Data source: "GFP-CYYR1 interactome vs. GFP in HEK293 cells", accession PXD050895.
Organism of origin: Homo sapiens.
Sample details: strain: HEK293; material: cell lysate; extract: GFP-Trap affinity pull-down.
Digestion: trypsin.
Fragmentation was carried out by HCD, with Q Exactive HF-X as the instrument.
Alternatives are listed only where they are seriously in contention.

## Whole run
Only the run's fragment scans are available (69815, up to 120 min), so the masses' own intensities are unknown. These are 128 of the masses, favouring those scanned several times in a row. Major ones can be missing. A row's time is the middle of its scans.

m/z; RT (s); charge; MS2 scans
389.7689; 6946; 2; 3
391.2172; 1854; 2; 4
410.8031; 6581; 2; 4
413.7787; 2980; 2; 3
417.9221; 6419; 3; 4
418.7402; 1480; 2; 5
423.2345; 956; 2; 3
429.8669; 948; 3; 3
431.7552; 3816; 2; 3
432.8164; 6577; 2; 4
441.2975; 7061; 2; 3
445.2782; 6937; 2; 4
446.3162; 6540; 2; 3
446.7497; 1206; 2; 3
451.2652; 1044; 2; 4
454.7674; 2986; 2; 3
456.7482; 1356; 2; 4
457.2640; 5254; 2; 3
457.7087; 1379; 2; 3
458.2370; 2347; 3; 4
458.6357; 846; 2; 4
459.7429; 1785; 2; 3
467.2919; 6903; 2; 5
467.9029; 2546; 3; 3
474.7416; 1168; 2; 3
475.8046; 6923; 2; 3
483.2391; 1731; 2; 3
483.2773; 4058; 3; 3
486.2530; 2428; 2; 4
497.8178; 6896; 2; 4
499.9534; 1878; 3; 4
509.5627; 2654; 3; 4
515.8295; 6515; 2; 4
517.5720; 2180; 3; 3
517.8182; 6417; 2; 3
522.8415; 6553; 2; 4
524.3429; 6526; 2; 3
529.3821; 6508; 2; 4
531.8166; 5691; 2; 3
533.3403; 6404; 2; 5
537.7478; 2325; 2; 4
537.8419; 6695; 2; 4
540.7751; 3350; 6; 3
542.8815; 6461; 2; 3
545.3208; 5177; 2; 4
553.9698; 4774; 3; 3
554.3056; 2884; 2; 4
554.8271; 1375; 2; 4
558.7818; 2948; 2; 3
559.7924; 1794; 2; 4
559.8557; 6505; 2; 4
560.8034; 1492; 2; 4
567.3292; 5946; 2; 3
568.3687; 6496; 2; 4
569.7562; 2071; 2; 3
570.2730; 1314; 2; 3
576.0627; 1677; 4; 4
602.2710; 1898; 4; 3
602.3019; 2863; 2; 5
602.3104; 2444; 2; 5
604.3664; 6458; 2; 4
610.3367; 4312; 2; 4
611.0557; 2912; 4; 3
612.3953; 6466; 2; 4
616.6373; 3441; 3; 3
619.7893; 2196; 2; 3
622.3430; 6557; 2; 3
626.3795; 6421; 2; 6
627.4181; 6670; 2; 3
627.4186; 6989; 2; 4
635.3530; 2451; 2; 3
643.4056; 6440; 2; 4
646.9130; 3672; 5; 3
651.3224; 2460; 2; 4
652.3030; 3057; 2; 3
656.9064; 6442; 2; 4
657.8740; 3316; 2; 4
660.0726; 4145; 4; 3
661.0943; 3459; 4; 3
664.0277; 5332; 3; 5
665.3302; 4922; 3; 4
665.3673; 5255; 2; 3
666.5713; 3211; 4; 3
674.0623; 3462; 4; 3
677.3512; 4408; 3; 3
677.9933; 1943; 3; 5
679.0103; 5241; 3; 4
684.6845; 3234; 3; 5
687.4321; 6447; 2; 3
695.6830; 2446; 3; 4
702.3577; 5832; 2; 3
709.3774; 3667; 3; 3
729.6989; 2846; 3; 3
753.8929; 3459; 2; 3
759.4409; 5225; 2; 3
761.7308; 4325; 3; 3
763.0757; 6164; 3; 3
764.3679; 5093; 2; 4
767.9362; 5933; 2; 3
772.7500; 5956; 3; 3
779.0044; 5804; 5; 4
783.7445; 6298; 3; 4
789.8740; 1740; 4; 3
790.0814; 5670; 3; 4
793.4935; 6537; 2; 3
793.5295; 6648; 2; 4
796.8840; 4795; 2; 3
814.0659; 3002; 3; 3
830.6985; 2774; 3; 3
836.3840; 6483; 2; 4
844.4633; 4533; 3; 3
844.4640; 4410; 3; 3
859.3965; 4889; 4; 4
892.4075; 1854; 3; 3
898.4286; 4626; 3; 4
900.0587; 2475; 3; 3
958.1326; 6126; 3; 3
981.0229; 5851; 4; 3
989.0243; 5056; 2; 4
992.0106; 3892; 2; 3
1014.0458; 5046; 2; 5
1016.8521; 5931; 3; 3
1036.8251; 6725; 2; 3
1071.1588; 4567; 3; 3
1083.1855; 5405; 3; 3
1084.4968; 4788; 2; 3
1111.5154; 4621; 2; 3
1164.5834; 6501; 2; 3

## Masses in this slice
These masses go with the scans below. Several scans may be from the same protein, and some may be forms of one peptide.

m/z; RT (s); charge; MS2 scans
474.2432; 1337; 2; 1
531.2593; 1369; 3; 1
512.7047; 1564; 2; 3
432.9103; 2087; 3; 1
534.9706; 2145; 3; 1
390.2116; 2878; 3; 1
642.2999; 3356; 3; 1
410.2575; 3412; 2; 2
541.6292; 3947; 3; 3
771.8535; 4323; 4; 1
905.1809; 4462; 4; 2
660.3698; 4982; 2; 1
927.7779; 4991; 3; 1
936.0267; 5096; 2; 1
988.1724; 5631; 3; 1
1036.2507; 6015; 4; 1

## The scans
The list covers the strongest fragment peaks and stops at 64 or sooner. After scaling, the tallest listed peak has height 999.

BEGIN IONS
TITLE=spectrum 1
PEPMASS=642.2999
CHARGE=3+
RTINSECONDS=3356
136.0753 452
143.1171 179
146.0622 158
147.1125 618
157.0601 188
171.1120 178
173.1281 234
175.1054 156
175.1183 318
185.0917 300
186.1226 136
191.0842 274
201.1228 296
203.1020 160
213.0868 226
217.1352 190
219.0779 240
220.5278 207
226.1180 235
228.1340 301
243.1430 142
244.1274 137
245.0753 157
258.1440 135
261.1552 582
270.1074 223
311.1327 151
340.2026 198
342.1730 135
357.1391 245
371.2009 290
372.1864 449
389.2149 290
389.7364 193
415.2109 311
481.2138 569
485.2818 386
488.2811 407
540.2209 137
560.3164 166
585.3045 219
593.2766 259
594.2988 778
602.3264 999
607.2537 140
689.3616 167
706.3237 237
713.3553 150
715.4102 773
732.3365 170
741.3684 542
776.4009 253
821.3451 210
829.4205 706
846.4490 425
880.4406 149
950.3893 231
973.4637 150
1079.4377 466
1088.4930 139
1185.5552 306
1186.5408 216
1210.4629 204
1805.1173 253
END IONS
Rank 1: MSMKEVDEQ(deam)MLNVQNK
Confidence in the match: 98%
Other candidates: nothing close
Protein: Tubulin beta chain (TUBB, P07437) (or a close relative)
Peak labels: 147.1125: y1+; 191.0842: a2+; 219.0779: b2+; 228.1340: internal LN; 243.1430: y2-H2O+; 244.1274: y2-NH3+; 245.0753: internal DE; 258.1440: internal KE; 261.1552: y2+; 342.1730: internal NVQ; 371.2009: y3-H2O+; 372.1864: y3-NH3+; 389.2149: y3+; 415.2109: y7-NH3++; 488.2811: y4+; 540.2209: b9++; 585.3045: y5-NH3+; 602.3264: y5+; 607.2537: b5+; 706.3237: b6+; 715.4102: y6+; 821.3451: b7+; 829.4205: y7-NH3+; 846.4490: y7+; 950.3893: b8+; 1079.4377: b9+; 1210.4629: b10+

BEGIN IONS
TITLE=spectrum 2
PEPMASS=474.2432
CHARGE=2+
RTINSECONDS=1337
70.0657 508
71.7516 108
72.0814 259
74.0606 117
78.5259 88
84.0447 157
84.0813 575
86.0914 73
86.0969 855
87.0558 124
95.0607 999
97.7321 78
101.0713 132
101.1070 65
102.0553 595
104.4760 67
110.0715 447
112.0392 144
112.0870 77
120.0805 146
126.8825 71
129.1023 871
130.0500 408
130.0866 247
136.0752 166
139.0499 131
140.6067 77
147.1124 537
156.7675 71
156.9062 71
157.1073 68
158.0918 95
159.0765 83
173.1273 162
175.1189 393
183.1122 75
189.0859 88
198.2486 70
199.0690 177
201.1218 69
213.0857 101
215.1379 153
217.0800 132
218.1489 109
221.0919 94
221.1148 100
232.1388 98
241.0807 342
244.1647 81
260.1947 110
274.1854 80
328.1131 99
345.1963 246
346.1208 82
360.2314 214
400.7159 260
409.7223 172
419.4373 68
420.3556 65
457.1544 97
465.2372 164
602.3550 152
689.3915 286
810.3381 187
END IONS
Rank 1: (ac)-SESELGRK
Confidence in the match: 99%
Other candidates: nothing close
Protein: MICOS complex subunit MIC10 (MICOS10, Q5TGZ0)
Peak labels: 84.0447: imm. E-H2O; 84.0813: imm. K-NH3; 86.0969: imm. L/I; 101.1070: imm. K; 102.0553: a1+; 112.0870: imm. R-NH3; 129.1023: y1-H2O+; 130.0500: b1+; 130.0866: y1-NH3+; 147.1124: y1+; 241.0807: b2-H2O+; 328.1131: b3-H2O+; 345.1963: y6++; 346.1208: b3+; 360.2314: y3+; 400.7159: y7-H2O++; 409.7223: y7++; 457.1544: b4-H2O+; 465.2372: prec-H2O++; 602.3550: y5+; 689.3915: y6+

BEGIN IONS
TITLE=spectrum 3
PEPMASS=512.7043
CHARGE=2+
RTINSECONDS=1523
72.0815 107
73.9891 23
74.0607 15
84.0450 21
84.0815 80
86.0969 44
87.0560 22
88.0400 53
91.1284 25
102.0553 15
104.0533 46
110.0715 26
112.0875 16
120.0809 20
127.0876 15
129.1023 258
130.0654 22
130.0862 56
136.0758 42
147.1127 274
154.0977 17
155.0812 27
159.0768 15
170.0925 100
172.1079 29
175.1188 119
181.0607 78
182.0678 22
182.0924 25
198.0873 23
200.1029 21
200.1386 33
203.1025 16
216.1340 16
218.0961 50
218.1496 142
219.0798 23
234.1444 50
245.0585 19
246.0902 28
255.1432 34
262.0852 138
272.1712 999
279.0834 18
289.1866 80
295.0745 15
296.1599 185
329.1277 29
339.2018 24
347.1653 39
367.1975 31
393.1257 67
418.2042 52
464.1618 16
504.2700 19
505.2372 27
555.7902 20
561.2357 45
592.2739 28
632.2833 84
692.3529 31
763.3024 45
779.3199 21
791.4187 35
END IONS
Rank 1: NM(ox)MAACDPR
Confidence in the match: 60%
Other candidates: NMM(ox)AACDPR (40%)
These differ only in where the modification sits.
Protein: Tubulin beta chain (TUBB, P07437) (or a close relative)
Peak labels (first sequence): 87.0560: a1+; 88.0400: imm. D; 104.0533: imm. M; 112.0875: imm. R-NH3; 175.1188: y1+; 198.0873: b2-CH4SO+; 245.0585: b2-NH3+; 246.0902: internal AAC; 255.1432: y2-NH3+; 262.0852: b2+; 272.1712: y2+; 329.1277: b3-CH4SO+; 393.1257: b3+; 464.1618: b4+; 632.2833: y6+

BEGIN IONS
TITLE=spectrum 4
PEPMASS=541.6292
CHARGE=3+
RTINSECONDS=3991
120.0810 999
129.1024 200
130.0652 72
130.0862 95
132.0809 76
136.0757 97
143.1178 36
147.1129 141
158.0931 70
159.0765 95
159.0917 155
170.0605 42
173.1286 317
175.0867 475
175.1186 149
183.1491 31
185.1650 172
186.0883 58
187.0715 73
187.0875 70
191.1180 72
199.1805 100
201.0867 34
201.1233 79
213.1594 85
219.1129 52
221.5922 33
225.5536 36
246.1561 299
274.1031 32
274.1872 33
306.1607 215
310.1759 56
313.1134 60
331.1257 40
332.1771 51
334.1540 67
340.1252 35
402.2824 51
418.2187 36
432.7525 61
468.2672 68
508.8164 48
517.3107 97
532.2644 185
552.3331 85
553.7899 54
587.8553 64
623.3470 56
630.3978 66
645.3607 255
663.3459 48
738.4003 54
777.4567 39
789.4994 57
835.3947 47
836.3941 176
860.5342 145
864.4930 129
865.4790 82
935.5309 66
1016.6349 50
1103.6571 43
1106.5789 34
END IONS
Rank 1: FWDASGVALRPLYK
Confidence in the match: 99%
Other candidates: nothing close
Protein: Lethal(2) giant larvae protein homolog 1 (LLGL1, Q15334)
Peak labels: 120.0810: imm. F; 129.1024: y1-H2O+; 130.0862: y1-NH3+; 136.0757: imm. Y; 147.1129: y1+; 159.0917: imm. W; 274.1031: internal DAS; 306.1607: a2+; 310.1759: y2+; 331.1257: internal DASG; 334.1540: b2+; 508.8164: y9++; 552.3331: y10++; 587.8553: y11++; 645.3607: y12++; 738.4003: y13++; 789.4994: y6+; 860.5342: y7+; 1016.6349: y9+; 1103.6571: y10+

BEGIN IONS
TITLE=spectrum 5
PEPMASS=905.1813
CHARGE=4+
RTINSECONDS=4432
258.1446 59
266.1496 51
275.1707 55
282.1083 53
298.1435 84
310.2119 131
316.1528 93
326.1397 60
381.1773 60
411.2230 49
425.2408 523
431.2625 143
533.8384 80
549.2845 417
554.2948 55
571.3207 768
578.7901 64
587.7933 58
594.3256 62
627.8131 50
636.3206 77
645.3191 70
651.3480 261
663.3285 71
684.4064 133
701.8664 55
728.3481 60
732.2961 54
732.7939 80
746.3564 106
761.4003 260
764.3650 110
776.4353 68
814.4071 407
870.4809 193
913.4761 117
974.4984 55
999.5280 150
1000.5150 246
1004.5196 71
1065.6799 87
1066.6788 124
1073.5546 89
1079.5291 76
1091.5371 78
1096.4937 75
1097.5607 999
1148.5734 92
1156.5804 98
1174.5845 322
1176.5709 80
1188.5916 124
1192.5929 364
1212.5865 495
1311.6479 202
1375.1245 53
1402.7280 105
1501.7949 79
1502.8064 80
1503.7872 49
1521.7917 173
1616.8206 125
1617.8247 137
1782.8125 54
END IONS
Rank 1: MSMKEVDEQM(ox)LNVQNKNSSYFVEWIPNNVK
Confidence in the match: 40%
Other candidates: MSM(ox)KEVDEQMLNVQNKNSSYFVEWIPNNVK (10%); M(ox)SMKEVDEQMLNVQNKNSSYFVEWIPNNVK (5%)
These differ only in where the modification sits.
Protein: Tubulin beta chain (TUBB, P07437) (or a close relative), if the peptide is right
Peak labels (first sequence): 554.2948: y5-NH3+; 571.3207: y5+; 684.4064: y6+; 870.4809: y7+; 999.5280: y8+; 1096.4937: b19-H2O++; 1188.5916: y20-NH3++

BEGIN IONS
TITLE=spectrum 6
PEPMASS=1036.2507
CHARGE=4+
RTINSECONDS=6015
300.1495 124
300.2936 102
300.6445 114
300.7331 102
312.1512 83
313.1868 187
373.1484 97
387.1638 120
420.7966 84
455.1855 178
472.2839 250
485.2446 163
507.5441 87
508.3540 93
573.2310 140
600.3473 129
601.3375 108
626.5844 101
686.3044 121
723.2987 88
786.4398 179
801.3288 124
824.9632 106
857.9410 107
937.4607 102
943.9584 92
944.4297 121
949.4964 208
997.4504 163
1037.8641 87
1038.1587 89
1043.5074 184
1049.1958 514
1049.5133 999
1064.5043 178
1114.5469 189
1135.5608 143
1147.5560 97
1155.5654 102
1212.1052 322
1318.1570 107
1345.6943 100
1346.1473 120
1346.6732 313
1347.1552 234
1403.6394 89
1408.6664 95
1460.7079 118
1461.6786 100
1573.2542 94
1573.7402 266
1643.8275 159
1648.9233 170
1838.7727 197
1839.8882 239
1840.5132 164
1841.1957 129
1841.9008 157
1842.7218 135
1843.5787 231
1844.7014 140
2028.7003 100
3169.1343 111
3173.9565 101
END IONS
Rank 1: AEWADIDPVPQNDGPNPVVQIIYSDKFRDVYDYFR
Confidence in the match: 90%
Other candidates: nothing close
Protein: Protein farnesyltransferase/geranylgeranyltransferase type-1 subunit alpha (FNTA, P49354)
Peak labels: 300.6445: y4++; 312.1512: internal DPV; 373.1484: internal WAD; 387.1638: b3+; 455.1855: internal PQND; 485.2446: y3+; 573.2310: b5+; 686.3044: b6+; 801.3288: b7+; 943.9584: y14++; 997.4504: b9+; 1049.1958: y26+++; 1064.5043: y16++; 1114.5469: y28+++; 1212.1052: y19++; 1346.1473: y22++; 1408.6664: y10+; 1460.7079: y24++; 1573.2542: y26++

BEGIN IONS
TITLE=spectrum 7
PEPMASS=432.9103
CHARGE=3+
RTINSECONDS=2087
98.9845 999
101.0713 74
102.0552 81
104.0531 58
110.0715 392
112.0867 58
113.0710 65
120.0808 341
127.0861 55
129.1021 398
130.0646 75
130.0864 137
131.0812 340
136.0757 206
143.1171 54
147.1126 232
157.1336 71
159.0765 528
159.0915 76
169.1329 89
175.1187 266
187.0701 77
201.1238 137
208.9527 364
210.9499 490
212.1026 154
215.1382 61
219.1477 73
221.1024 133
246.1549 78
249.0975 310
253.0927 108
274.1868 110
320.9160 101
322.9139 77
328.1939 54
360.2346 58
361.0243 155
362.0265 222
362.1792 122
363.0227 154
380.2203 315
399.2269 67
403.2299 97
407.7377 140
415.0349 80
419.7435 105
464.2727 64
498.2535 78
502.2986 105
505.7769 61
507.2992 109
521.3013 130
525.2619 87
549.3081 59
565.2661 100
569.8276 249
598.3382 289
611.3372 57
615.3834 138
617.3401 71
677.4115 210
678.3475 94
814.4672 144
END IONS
Rank 1: TGPNLHGLFGRK
Confidence in the match: 99%
Other candidates: nothing close
Protein: Cytochrome c (CYCS, P99999)
Peak labels: 110.0715: imm. H; 112.0867: imm. R-NH3; 120.0808: imm. F; 129.1021: y1-H2O+; 130.0864: y1-NH3+; 131.0812: a2+; 147.1126: y1+; 159.0765: b2+; 360.2346: y3+; 380.2203: y10+++; 399.2269: y7-NH3++; 407.7377: y7++; 507.2992: y4+; 521.3013: y9++; 569.8276: y10++; 598.3382: y11++; 677.4115: y6+; 814.4672: y7+

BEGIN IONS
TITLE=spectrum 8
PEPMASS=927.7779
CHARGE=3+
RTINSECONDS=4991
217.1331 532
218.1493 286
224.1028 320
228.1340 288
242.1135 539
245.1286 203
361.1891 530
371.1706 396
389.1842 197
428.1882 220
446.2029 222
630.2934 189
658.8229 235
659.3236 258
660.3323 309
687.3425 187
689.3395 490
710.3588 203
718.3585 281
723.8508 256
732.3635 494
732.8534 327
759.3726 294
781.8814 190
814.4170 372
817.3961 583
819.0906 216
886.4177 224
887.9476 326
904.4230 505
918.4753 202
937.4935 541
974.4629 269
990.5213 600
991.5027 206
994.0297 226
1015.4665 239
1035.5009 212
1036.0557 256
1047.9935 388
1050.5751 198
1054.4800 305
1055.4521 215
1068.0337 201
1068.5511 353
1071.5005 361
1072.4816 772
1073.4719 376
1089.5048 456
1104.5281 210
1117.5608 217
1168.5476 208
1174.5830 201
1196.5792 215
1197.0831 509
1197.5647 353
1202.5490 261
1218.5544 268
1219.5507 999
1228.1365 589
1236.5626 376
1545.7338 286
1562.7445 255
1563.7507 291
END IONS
Rank 1: SGPFGQIFRPDNFVFGQ(-nh3)SGAGNNWAK
Confidence in the match: 70%
Other candidates: nothing close
Protein: Tubulin beta chain (TUBB, P07437) (or a close relative), if the peptide is right
Peak labels: 217.1331: internal PF-CO; 218.1493: y2+; 224.1028: b3-H2O+; 242.1135: b3+; 245.1286: internal PF; 361.1891: a4+; 371.1706: b4-H2O+; 389.1842: b4+; 428.1882: b5-H2O+; 446.2029: b5+; 658.8229: b12++; 659.3236: b12++ 13C; 687.3425: b7+; 689.3395: y6+; 723.8508: b13-NH3++; 732.3635: b13++; 781.8814: b14++; 817.3961: y8+; 886.4177: y9-H2O+; 904.4230: y9+; 974.4629: y18++; 990.5213: b9+; 1015.4665: y10+; 1047.9935: y19++; 1054.4800: y11-H2O+; 1055.4521: y11-NH3+; 1072.4816: y11+; 1104.5281: y20++; 1168.5476: y21++; 1197.0831: y22++; 1219.5507: y12+; 1545.7338: b14-NH3+; 1562.7445: b14+; 1563.7507: b14+ 13C

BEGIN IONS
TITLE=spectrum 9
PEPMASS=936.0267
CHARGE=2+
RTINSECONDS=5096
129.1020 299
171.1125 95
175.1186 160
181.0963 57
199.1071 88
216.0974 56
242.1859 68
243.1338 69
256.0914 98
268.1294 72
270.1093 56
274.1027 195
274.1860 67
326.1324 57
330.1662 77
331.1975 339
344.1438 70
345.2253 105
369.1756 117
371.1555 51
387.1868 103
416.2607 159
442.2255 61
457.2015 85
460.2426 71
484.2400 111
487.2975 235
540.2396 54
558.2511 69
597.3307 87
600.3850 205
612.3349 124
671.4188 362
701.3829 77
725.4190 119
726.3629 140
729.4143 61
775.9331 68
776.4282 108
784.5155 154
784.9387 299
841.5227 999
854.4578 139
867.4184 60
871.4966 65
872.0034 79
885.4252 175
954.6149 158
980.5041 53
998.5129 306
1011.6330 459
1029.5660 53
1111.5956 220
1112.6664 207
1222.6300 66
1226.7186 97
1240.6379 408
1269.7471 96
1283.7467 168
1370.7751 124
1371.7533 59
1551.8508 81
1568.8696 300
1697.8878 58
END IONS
Rank 1: (ac)-SSLSGKVQTVLGLVEPSK
Confidence in the match: 90%
Other candidates: nothing close
Protein: N-acetyltaurine hydrolase (PTER, Q96BW5)
Peak labels: 129.1020: y1-H2O+; 330.1662: b3+; 331.1975: y3+; 442.2255: y4-H2O+; 460.2426: y4+; 701.3829: b7+; 729.4143: y7+; 854.4578: b17-NH3++; 871.4966: y17++; 872.0034: y17++ 13C; 1029.5660: b10+; 1269.7471: y12+
Probably co-isolated: DGTLKPGDTIIEPTSGNTGIGLALAAAVR, charge 3, m/z 936.84; its peaks: 175.1186: y1+; 274.1027: b3+; 274.1860: y2+; 345.2253: y3+; 387.1868: b4+; 416.2607: y4+; 487.2975: y5+; 600.3850: y6+; 612.3349: b6+; 671.4188: y7+; 841.5227: y9+; 954.6149: y10+; 998.5129: b10+; 1011.6330: y11+; 1111.5956: b11+; 1226.7186: y13+; 1240.6379: b12+; 1283.7467: y14+; 1370.7751: y15+; 1568.8696: y17+

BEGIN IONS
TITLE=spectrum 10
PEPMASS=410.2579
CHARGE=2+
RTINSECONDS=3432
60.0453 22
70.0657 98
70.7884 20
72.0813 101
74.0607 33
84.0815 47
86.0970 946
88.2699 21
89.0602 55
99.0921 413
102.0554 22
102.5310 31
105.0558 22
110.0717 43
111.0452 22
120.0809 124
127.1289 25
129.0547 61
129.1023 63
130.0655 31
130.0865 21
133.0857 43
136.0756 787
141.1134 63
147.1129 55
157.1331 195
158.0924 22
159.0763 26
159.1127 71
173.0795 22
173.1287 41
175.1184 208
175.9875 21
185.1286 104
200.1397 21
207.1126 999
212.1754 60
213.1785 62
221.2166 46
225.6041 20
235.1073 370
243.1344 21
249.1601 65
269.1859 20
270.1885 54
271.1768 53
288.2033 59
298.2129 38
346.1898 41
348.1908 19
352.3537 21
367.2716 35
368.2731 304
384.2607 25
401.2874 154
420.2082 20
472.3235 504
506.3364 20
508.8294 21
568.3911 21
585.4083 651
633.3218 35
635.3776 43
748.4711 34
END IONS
Rank 1: AYLALLR
Confidence in the match: 99%
Other candidates: nothing close
Protein: RNA pseudouridylate synthase domain-containing protein 1 (RPUSD1, Q9UJJ7)
Peak labels: 86.0970: imm. L/I; 136.0756: imm. Y; 157.1331: internal LA-CO; 158.0924: y1-NH3+; 175.1184: y1+; 185.1286: internal LA; 207.1126: a2+; 235.1073: b2+; 271.1768: y2-NH3+; 288.2033: y2+; 298.2129: internal LAL; 348.1908: b3+; 384.2607: y3-NH3+; 401.2874: y3+; 472.3235: y4+; 585.4083: y5+; 748.4711: y6+

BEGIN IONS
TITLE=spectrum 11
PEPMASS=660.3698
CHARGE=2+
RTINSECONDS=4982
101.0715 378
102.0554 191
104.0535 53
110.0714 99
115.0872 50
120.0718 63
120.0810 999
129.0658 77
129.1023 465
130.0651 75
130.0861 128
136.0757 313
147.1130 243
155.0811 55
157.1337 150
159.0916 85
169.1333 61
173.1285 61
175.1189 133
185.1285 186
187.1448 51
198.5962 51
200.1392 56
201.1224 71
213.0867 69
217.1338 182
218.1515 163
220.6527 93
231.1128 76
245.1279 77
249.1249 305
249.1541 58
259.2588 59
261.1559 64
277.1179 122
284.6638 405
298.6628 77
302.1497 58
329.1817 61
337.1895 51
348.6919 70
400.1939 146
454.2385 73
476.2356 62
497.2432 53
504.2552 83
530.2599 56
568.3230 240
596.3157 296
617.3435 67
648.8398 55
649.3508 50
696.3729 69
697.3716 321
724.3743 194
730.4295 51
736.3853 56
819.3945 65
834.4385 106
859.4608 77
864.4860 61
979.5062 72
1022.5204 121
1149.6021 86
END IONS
Rank 1: ALIYEIIGWNK
Confidence in the match: 99%
Other candidates: nothing close
Protein: Intraflagellar transport protein 70A (IFT70A, Q86WT1)
Peak labels: 102.0554: imm. E; 129.1023: y1-H2O+; 130.0861: y1-NH3+; 136.0757: imm. Y; 147.1130: y1+; 157.1337: a2+; 159.0916: imm. W; 185.1285: b2+; 261.1559: y2+; 504.2552: y4+; 617.3435: y5+; 730.4295: y6+; 859.4608: y7+; 1022.5204: y8+

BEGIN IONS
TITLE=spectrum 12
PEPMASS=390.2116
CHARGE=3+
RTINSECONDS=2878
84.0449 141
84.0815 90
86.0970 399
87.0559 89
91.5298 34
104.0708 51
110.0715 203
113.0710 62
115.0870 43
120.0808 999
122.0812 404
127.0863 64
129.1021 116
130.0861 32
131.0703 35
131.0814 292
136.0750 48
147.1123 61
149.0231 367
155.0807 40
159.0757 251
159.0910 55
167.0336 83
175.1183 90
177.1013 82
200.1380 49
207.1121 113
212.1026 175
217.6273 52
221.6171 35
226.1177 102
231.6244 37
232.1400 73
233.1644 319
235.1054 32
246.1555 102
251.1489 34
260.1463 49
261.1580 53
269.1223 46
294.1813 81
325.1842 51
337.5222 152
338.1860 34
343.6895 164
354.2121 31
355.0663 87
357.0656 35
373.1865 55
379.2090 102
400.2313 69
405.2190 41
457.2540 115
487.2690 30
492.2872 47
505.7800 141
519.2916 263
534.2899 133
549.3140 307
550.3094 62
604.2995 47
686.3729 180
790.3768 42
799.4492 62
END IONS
Relative to scan 7, this peptide measures about 128.10 Da lighter. The peaks in common include that scan's b2+. Moved by the same mass, divided by the ion's charge: that scan's y3+ to 232.1400 (y2+ here), y4+ to 379.2090 (y3+ here), y6+ to 549.3140 (y5+ here), y7+ to 686.3729 (y6+ here), y7++ to 343.6895 (y6++ here).
Rank 1: TGPNLHGLFGR
Confidence in the match: 99%
Other candidates: nothing close
Protein: Cytochrome c (CYCS, P99999)
Peak labels: 86.0970: imm. L/I; 87.0559: imm. N; 110.0715: imm. H; 120.0808: imm. F; 127.0863: internal GP-CO; 131.0814: a2+; 155.0807: internal GP; 159.0757: b2+; 175.1183: y1+; 212.1026: internal PN; 232.1400: y2+; 233.1644: internal LF-CO; 251.1489: internal LH; 261.1580: internal LF; 269.1223: internal GPN; 325.1842: internal PNL; 337.5222: y9+++; 343.6895: y6++; 379.2090: y3+; 400.2313: y7++; 457.2540: y8++; 492.2872: y4+; 505.7800: y9++; 534.2899: y10++; 549.3140: y5+; 686.3729: y6+; 799.4492: y7+

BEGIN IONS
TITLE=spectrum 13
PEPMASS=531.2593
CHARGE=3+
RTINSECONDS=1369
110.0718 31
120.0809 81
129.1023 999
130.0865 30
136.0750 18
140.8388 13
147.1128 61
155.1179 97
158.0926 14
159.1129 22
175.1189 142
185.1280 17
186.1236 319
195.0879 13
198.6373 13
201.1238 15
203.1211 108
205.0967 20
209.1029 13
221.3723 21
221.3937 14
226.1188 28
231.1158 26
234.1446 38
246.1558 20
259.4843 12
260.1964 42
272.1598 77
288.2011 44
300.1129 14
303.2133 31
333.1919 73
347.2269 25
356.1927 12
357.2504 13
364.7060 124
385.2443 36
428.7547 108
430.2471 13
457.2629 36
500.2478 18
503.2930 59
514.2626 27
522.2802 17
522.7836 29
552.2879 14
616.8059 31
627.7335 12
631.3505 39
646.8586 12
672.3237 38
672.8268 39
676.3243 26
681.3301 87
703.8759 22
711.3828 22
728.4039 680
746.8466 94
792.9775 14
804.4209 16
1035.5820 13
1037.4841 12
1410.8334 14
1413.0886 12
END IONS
Rank 1: VMEEEGLKDEEKR
Confidence in the match: 99%
Other candidates: nothing close
Protein: Serine/threonine-protein kinase 38 (STK38, Q15208)
Peak labels: 158.0926: y1-NH3+; 175.1189: y1+; 203.1211: a2+; 231.1158: b2+; 303.2133: y2+; 552.2879: y9++; 616.8059: y10++; 672.3237: y11-H2O++; 672.8268: y11-H2O++ 13C; 676.3243: y5+; 681.3301: y11++; 746.8466: y12++; 804.4209: y6+

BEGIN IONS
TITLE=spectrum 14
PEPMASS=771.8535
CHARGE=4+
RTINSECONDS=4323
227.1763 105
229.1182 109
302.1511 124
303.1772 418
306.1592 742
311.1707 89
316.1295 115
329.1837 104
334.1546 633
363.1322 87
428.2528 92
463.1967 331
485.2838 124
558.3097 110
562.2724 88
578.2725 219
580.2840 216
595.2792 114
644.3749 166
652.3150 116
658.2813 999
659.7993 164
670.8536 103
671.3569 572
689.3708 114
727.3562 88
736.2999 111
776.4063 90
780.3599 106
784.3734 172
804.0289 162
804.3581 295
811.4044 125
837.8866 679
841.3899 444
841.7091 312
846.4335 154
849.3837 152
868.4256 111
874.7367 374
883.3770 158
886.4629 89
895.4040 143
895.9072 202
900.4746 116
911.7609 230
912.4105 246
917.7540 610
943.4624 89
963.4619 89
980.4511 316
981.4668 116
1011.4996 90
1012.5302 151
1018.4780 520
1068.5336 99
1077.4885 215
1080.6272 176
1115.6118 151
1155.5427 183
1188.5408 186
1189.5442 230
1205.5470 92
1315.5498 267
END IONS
Rank 1: FWEVIS(-h2o)DEHGIDPTGTYHGDSDLQLDR
Confidence in the match: 15%
Other candidates: FWEVISD(-h2o)EHGIDPTGTYHGDSDLQLDR (15%); FWEVISDE(-h2o)HGIDPTGTYHGDSDLQLDR (10%)
These differ only in where the modification sits.
Protein: Tubulin beta chain (TUBB, P07437), if the peptide is right
Peak labels (first sequence): 229.1182: internal EV; 306.1592: a2+; 316.1295: internal WE; 334.1546: b2+; 463.1967: b3+; 562.2724: b4+; 578.2725: y10++; 644.3749: y5+; 659.7993: y11++; 780.3599: y14-H2O++; 804.0289: y22+++; 804.3581: y22+++ 13C; 837.8866: y15++; 841.3899: b7-H2O+; 841.7091: y23+++; 846.4335: y7+; 874.7367: y24+++; 895.4040: y16++; 895.9072: y16++ 13C; 917.7540: y25+++; 943.4624: y8-H2O+; 980.4511: y18++; 1018.4780: y9+; 1155.5427: y10+; 1205.5470: y22++

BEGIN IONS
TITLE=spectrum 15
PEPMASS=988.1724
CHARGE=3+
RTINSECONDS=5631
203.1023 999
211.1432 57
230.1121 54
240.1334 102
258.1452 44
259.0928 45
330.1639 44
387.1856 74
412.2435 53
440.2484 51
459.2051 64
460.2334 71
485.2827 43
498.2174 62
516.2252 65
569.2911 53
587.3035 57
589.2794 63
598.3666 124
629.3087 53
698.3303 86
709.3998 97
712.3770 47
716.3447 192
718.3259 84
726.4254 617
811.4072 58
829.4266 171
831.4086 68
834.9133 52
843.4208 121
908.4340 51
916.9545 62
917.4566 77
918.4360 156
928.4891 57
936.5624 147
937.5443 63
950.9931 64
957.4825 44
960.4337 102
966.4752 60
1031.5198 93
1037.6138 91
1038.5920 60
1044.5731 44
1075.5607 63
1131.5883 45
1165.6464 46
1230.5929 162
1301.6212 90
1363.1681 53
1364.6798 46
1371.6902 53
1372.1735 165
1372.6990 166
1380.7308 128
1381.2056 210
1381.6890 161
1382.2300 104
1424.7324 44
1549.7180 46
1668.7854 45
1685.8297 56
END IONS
Rank 1: QRLSIQPLTQEEFDFVLSLEEKEPS
Confidence in the match: 99%
Other candidates: nothing close
Protein: Thymocyte nuclear protein 1 (THYN1, Q9P016)
Peak labels: 203.1023: y2+; 211.1432: internal PL; 230.1121: internal TQ; 240.1334: internal EK-H2O; 258.1452: internal EK; 259.0928: internal EE; 330.1639: internal SLE; 387.1856: internal EEK; 412.2435: b7++; 440.2484: internal QPLT; 459.2051: internal SLEE; 460.2334: y4+; 485.2827: b4+; 516.2252: internal EEKE; 569.2911: internal PLTQE; 589.2794: y5+; 598.3666: b5+; 698.3303: internal PLTQEE; 709.3998: b6-NH3+; 712.3770: b12++; 718.3259: y6+; 726.4254: b6+; 831.4086: y7+; 834.9133: y14++; 843.4208: b14++; 908.4340: b15-NH3++; 916.9545: b15++; 917.4566: b15++ 13C; 918.4360: y8+; 936.5624: b8+; 957.4825: b16-H2O++; 1031.5198: y9+; 1037.6138: b9+; 1165.6464: b10+; 1230.5929: y21-H2O++; 1371.6902: b23-H2O++; 1372.1735: b23-NH3++; 1380.7308: b23++; 1668.7854: y14+; 1685.8297: b14+

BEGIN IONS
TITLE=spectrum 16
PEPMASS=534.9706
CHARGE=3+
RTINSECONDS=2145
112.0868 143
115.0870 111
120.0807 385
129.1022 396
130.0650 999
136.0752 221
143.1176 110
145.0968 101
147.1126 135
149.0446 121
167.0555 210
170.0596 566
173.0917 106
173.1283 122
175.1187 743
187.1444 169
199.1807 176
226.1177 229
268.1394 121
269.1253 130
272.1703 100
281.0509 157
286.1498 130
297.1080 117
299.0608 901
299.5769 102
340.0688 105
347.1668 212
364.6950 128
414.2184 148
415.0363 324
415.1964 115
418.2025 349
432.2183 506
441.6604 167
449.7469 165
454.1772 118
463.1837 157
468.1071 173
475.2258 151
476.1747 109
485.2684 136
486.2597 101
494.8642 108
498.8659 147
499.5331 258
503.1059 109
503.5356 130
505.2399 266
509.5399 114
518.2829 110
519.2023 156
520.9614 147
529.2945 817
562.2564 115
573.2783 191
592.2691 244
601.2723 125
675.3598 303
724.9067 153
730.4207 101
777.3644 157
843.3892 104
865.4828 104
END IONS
Rank 1: HGRYLTVAAVFRGR
Confidence in the match: 90%
Other candidates: nothing close
Protein: Tubulin beta chain (TUBB, P07437) (or a close relative)
Peak labels: 112.0868: imm. R-NH3; 120.0807: imm. F; 136.0752: imm. Y; 175.1187: y1+; 364.6950: b6++; 449.7469: b8++; 485.2684: b9++; 518.2829: y4-NH3+; 529.2945: prec-NH3+++; 724.9067: y13-NH3++

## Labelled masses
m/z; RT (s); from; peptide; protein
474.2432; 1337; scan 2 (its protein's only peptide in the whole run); (ac)-SESELGRK; MICOS10 (rests on one peptide)
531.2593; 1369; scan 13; VMEEEGLKDEEKR; STK38
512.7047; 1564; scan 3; NM(ox)MAACDPR (site uncertain); TUBB (or a close relative)
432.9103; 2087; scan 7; TGPNLHGLFGRK; CYCS
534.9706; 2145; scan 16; HGRYLTVAAVFRGR; TUBB (or a close relative)
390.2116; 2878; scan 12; TGPNLHGLFGR; CYCS
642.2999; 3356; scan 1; MSMKEVDEQ(deam)MLNVQNK; TUBB (or a close relative)
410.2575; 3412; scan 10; AYLALLR; RPUSD1
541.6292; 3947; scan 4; FWDASGVALRPLYK; LLGL1
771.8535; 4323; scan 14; FWEVIS(-h2o)DEHGIDPTGTYHGDSDLQLDR (only a guess); TUBB, if the peptide is right
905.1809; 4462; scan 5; MSMKEVDEQM(ox)LNVQNKNSSYFVEWIPNNVK (only a guess); TUBB (or a close relative), if the peptide is right
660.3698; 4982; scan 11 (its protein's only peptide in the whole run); ALIYEIIGWNK; IFT70A (rests on one peptide)
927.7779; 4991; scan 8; SGPFGQIFRPDNFVFGQ(-nh3)SGAGNNWAK (uncertain); TUBB (or a close relative), if the peptide is right
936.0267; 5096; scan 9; (ac)-SSLSGKVQTVLGLVEPSK; PTER
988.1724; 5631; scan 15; QRLSIQPLTQEEFDFVLSLEEKEPS; THYN1
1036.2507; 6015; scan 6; AEWADIDPVPQNDGPNPVVQIIYSDKFRDVYDYFR; FNTA

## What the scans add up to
- Scans 1, 3 and 16: 3 peptides of Tubulin beta chain (TUBB, P07437). These scans cover residues 298-336 of its 444 residues. Each could also come from a close relative. Scans 5, 8 and 14 may belong here too.
- Scans 7 and 12: 2 peptides of Cytochrome c (CYCS, P99999). These scans cover residues 29-40 of its 105 residues.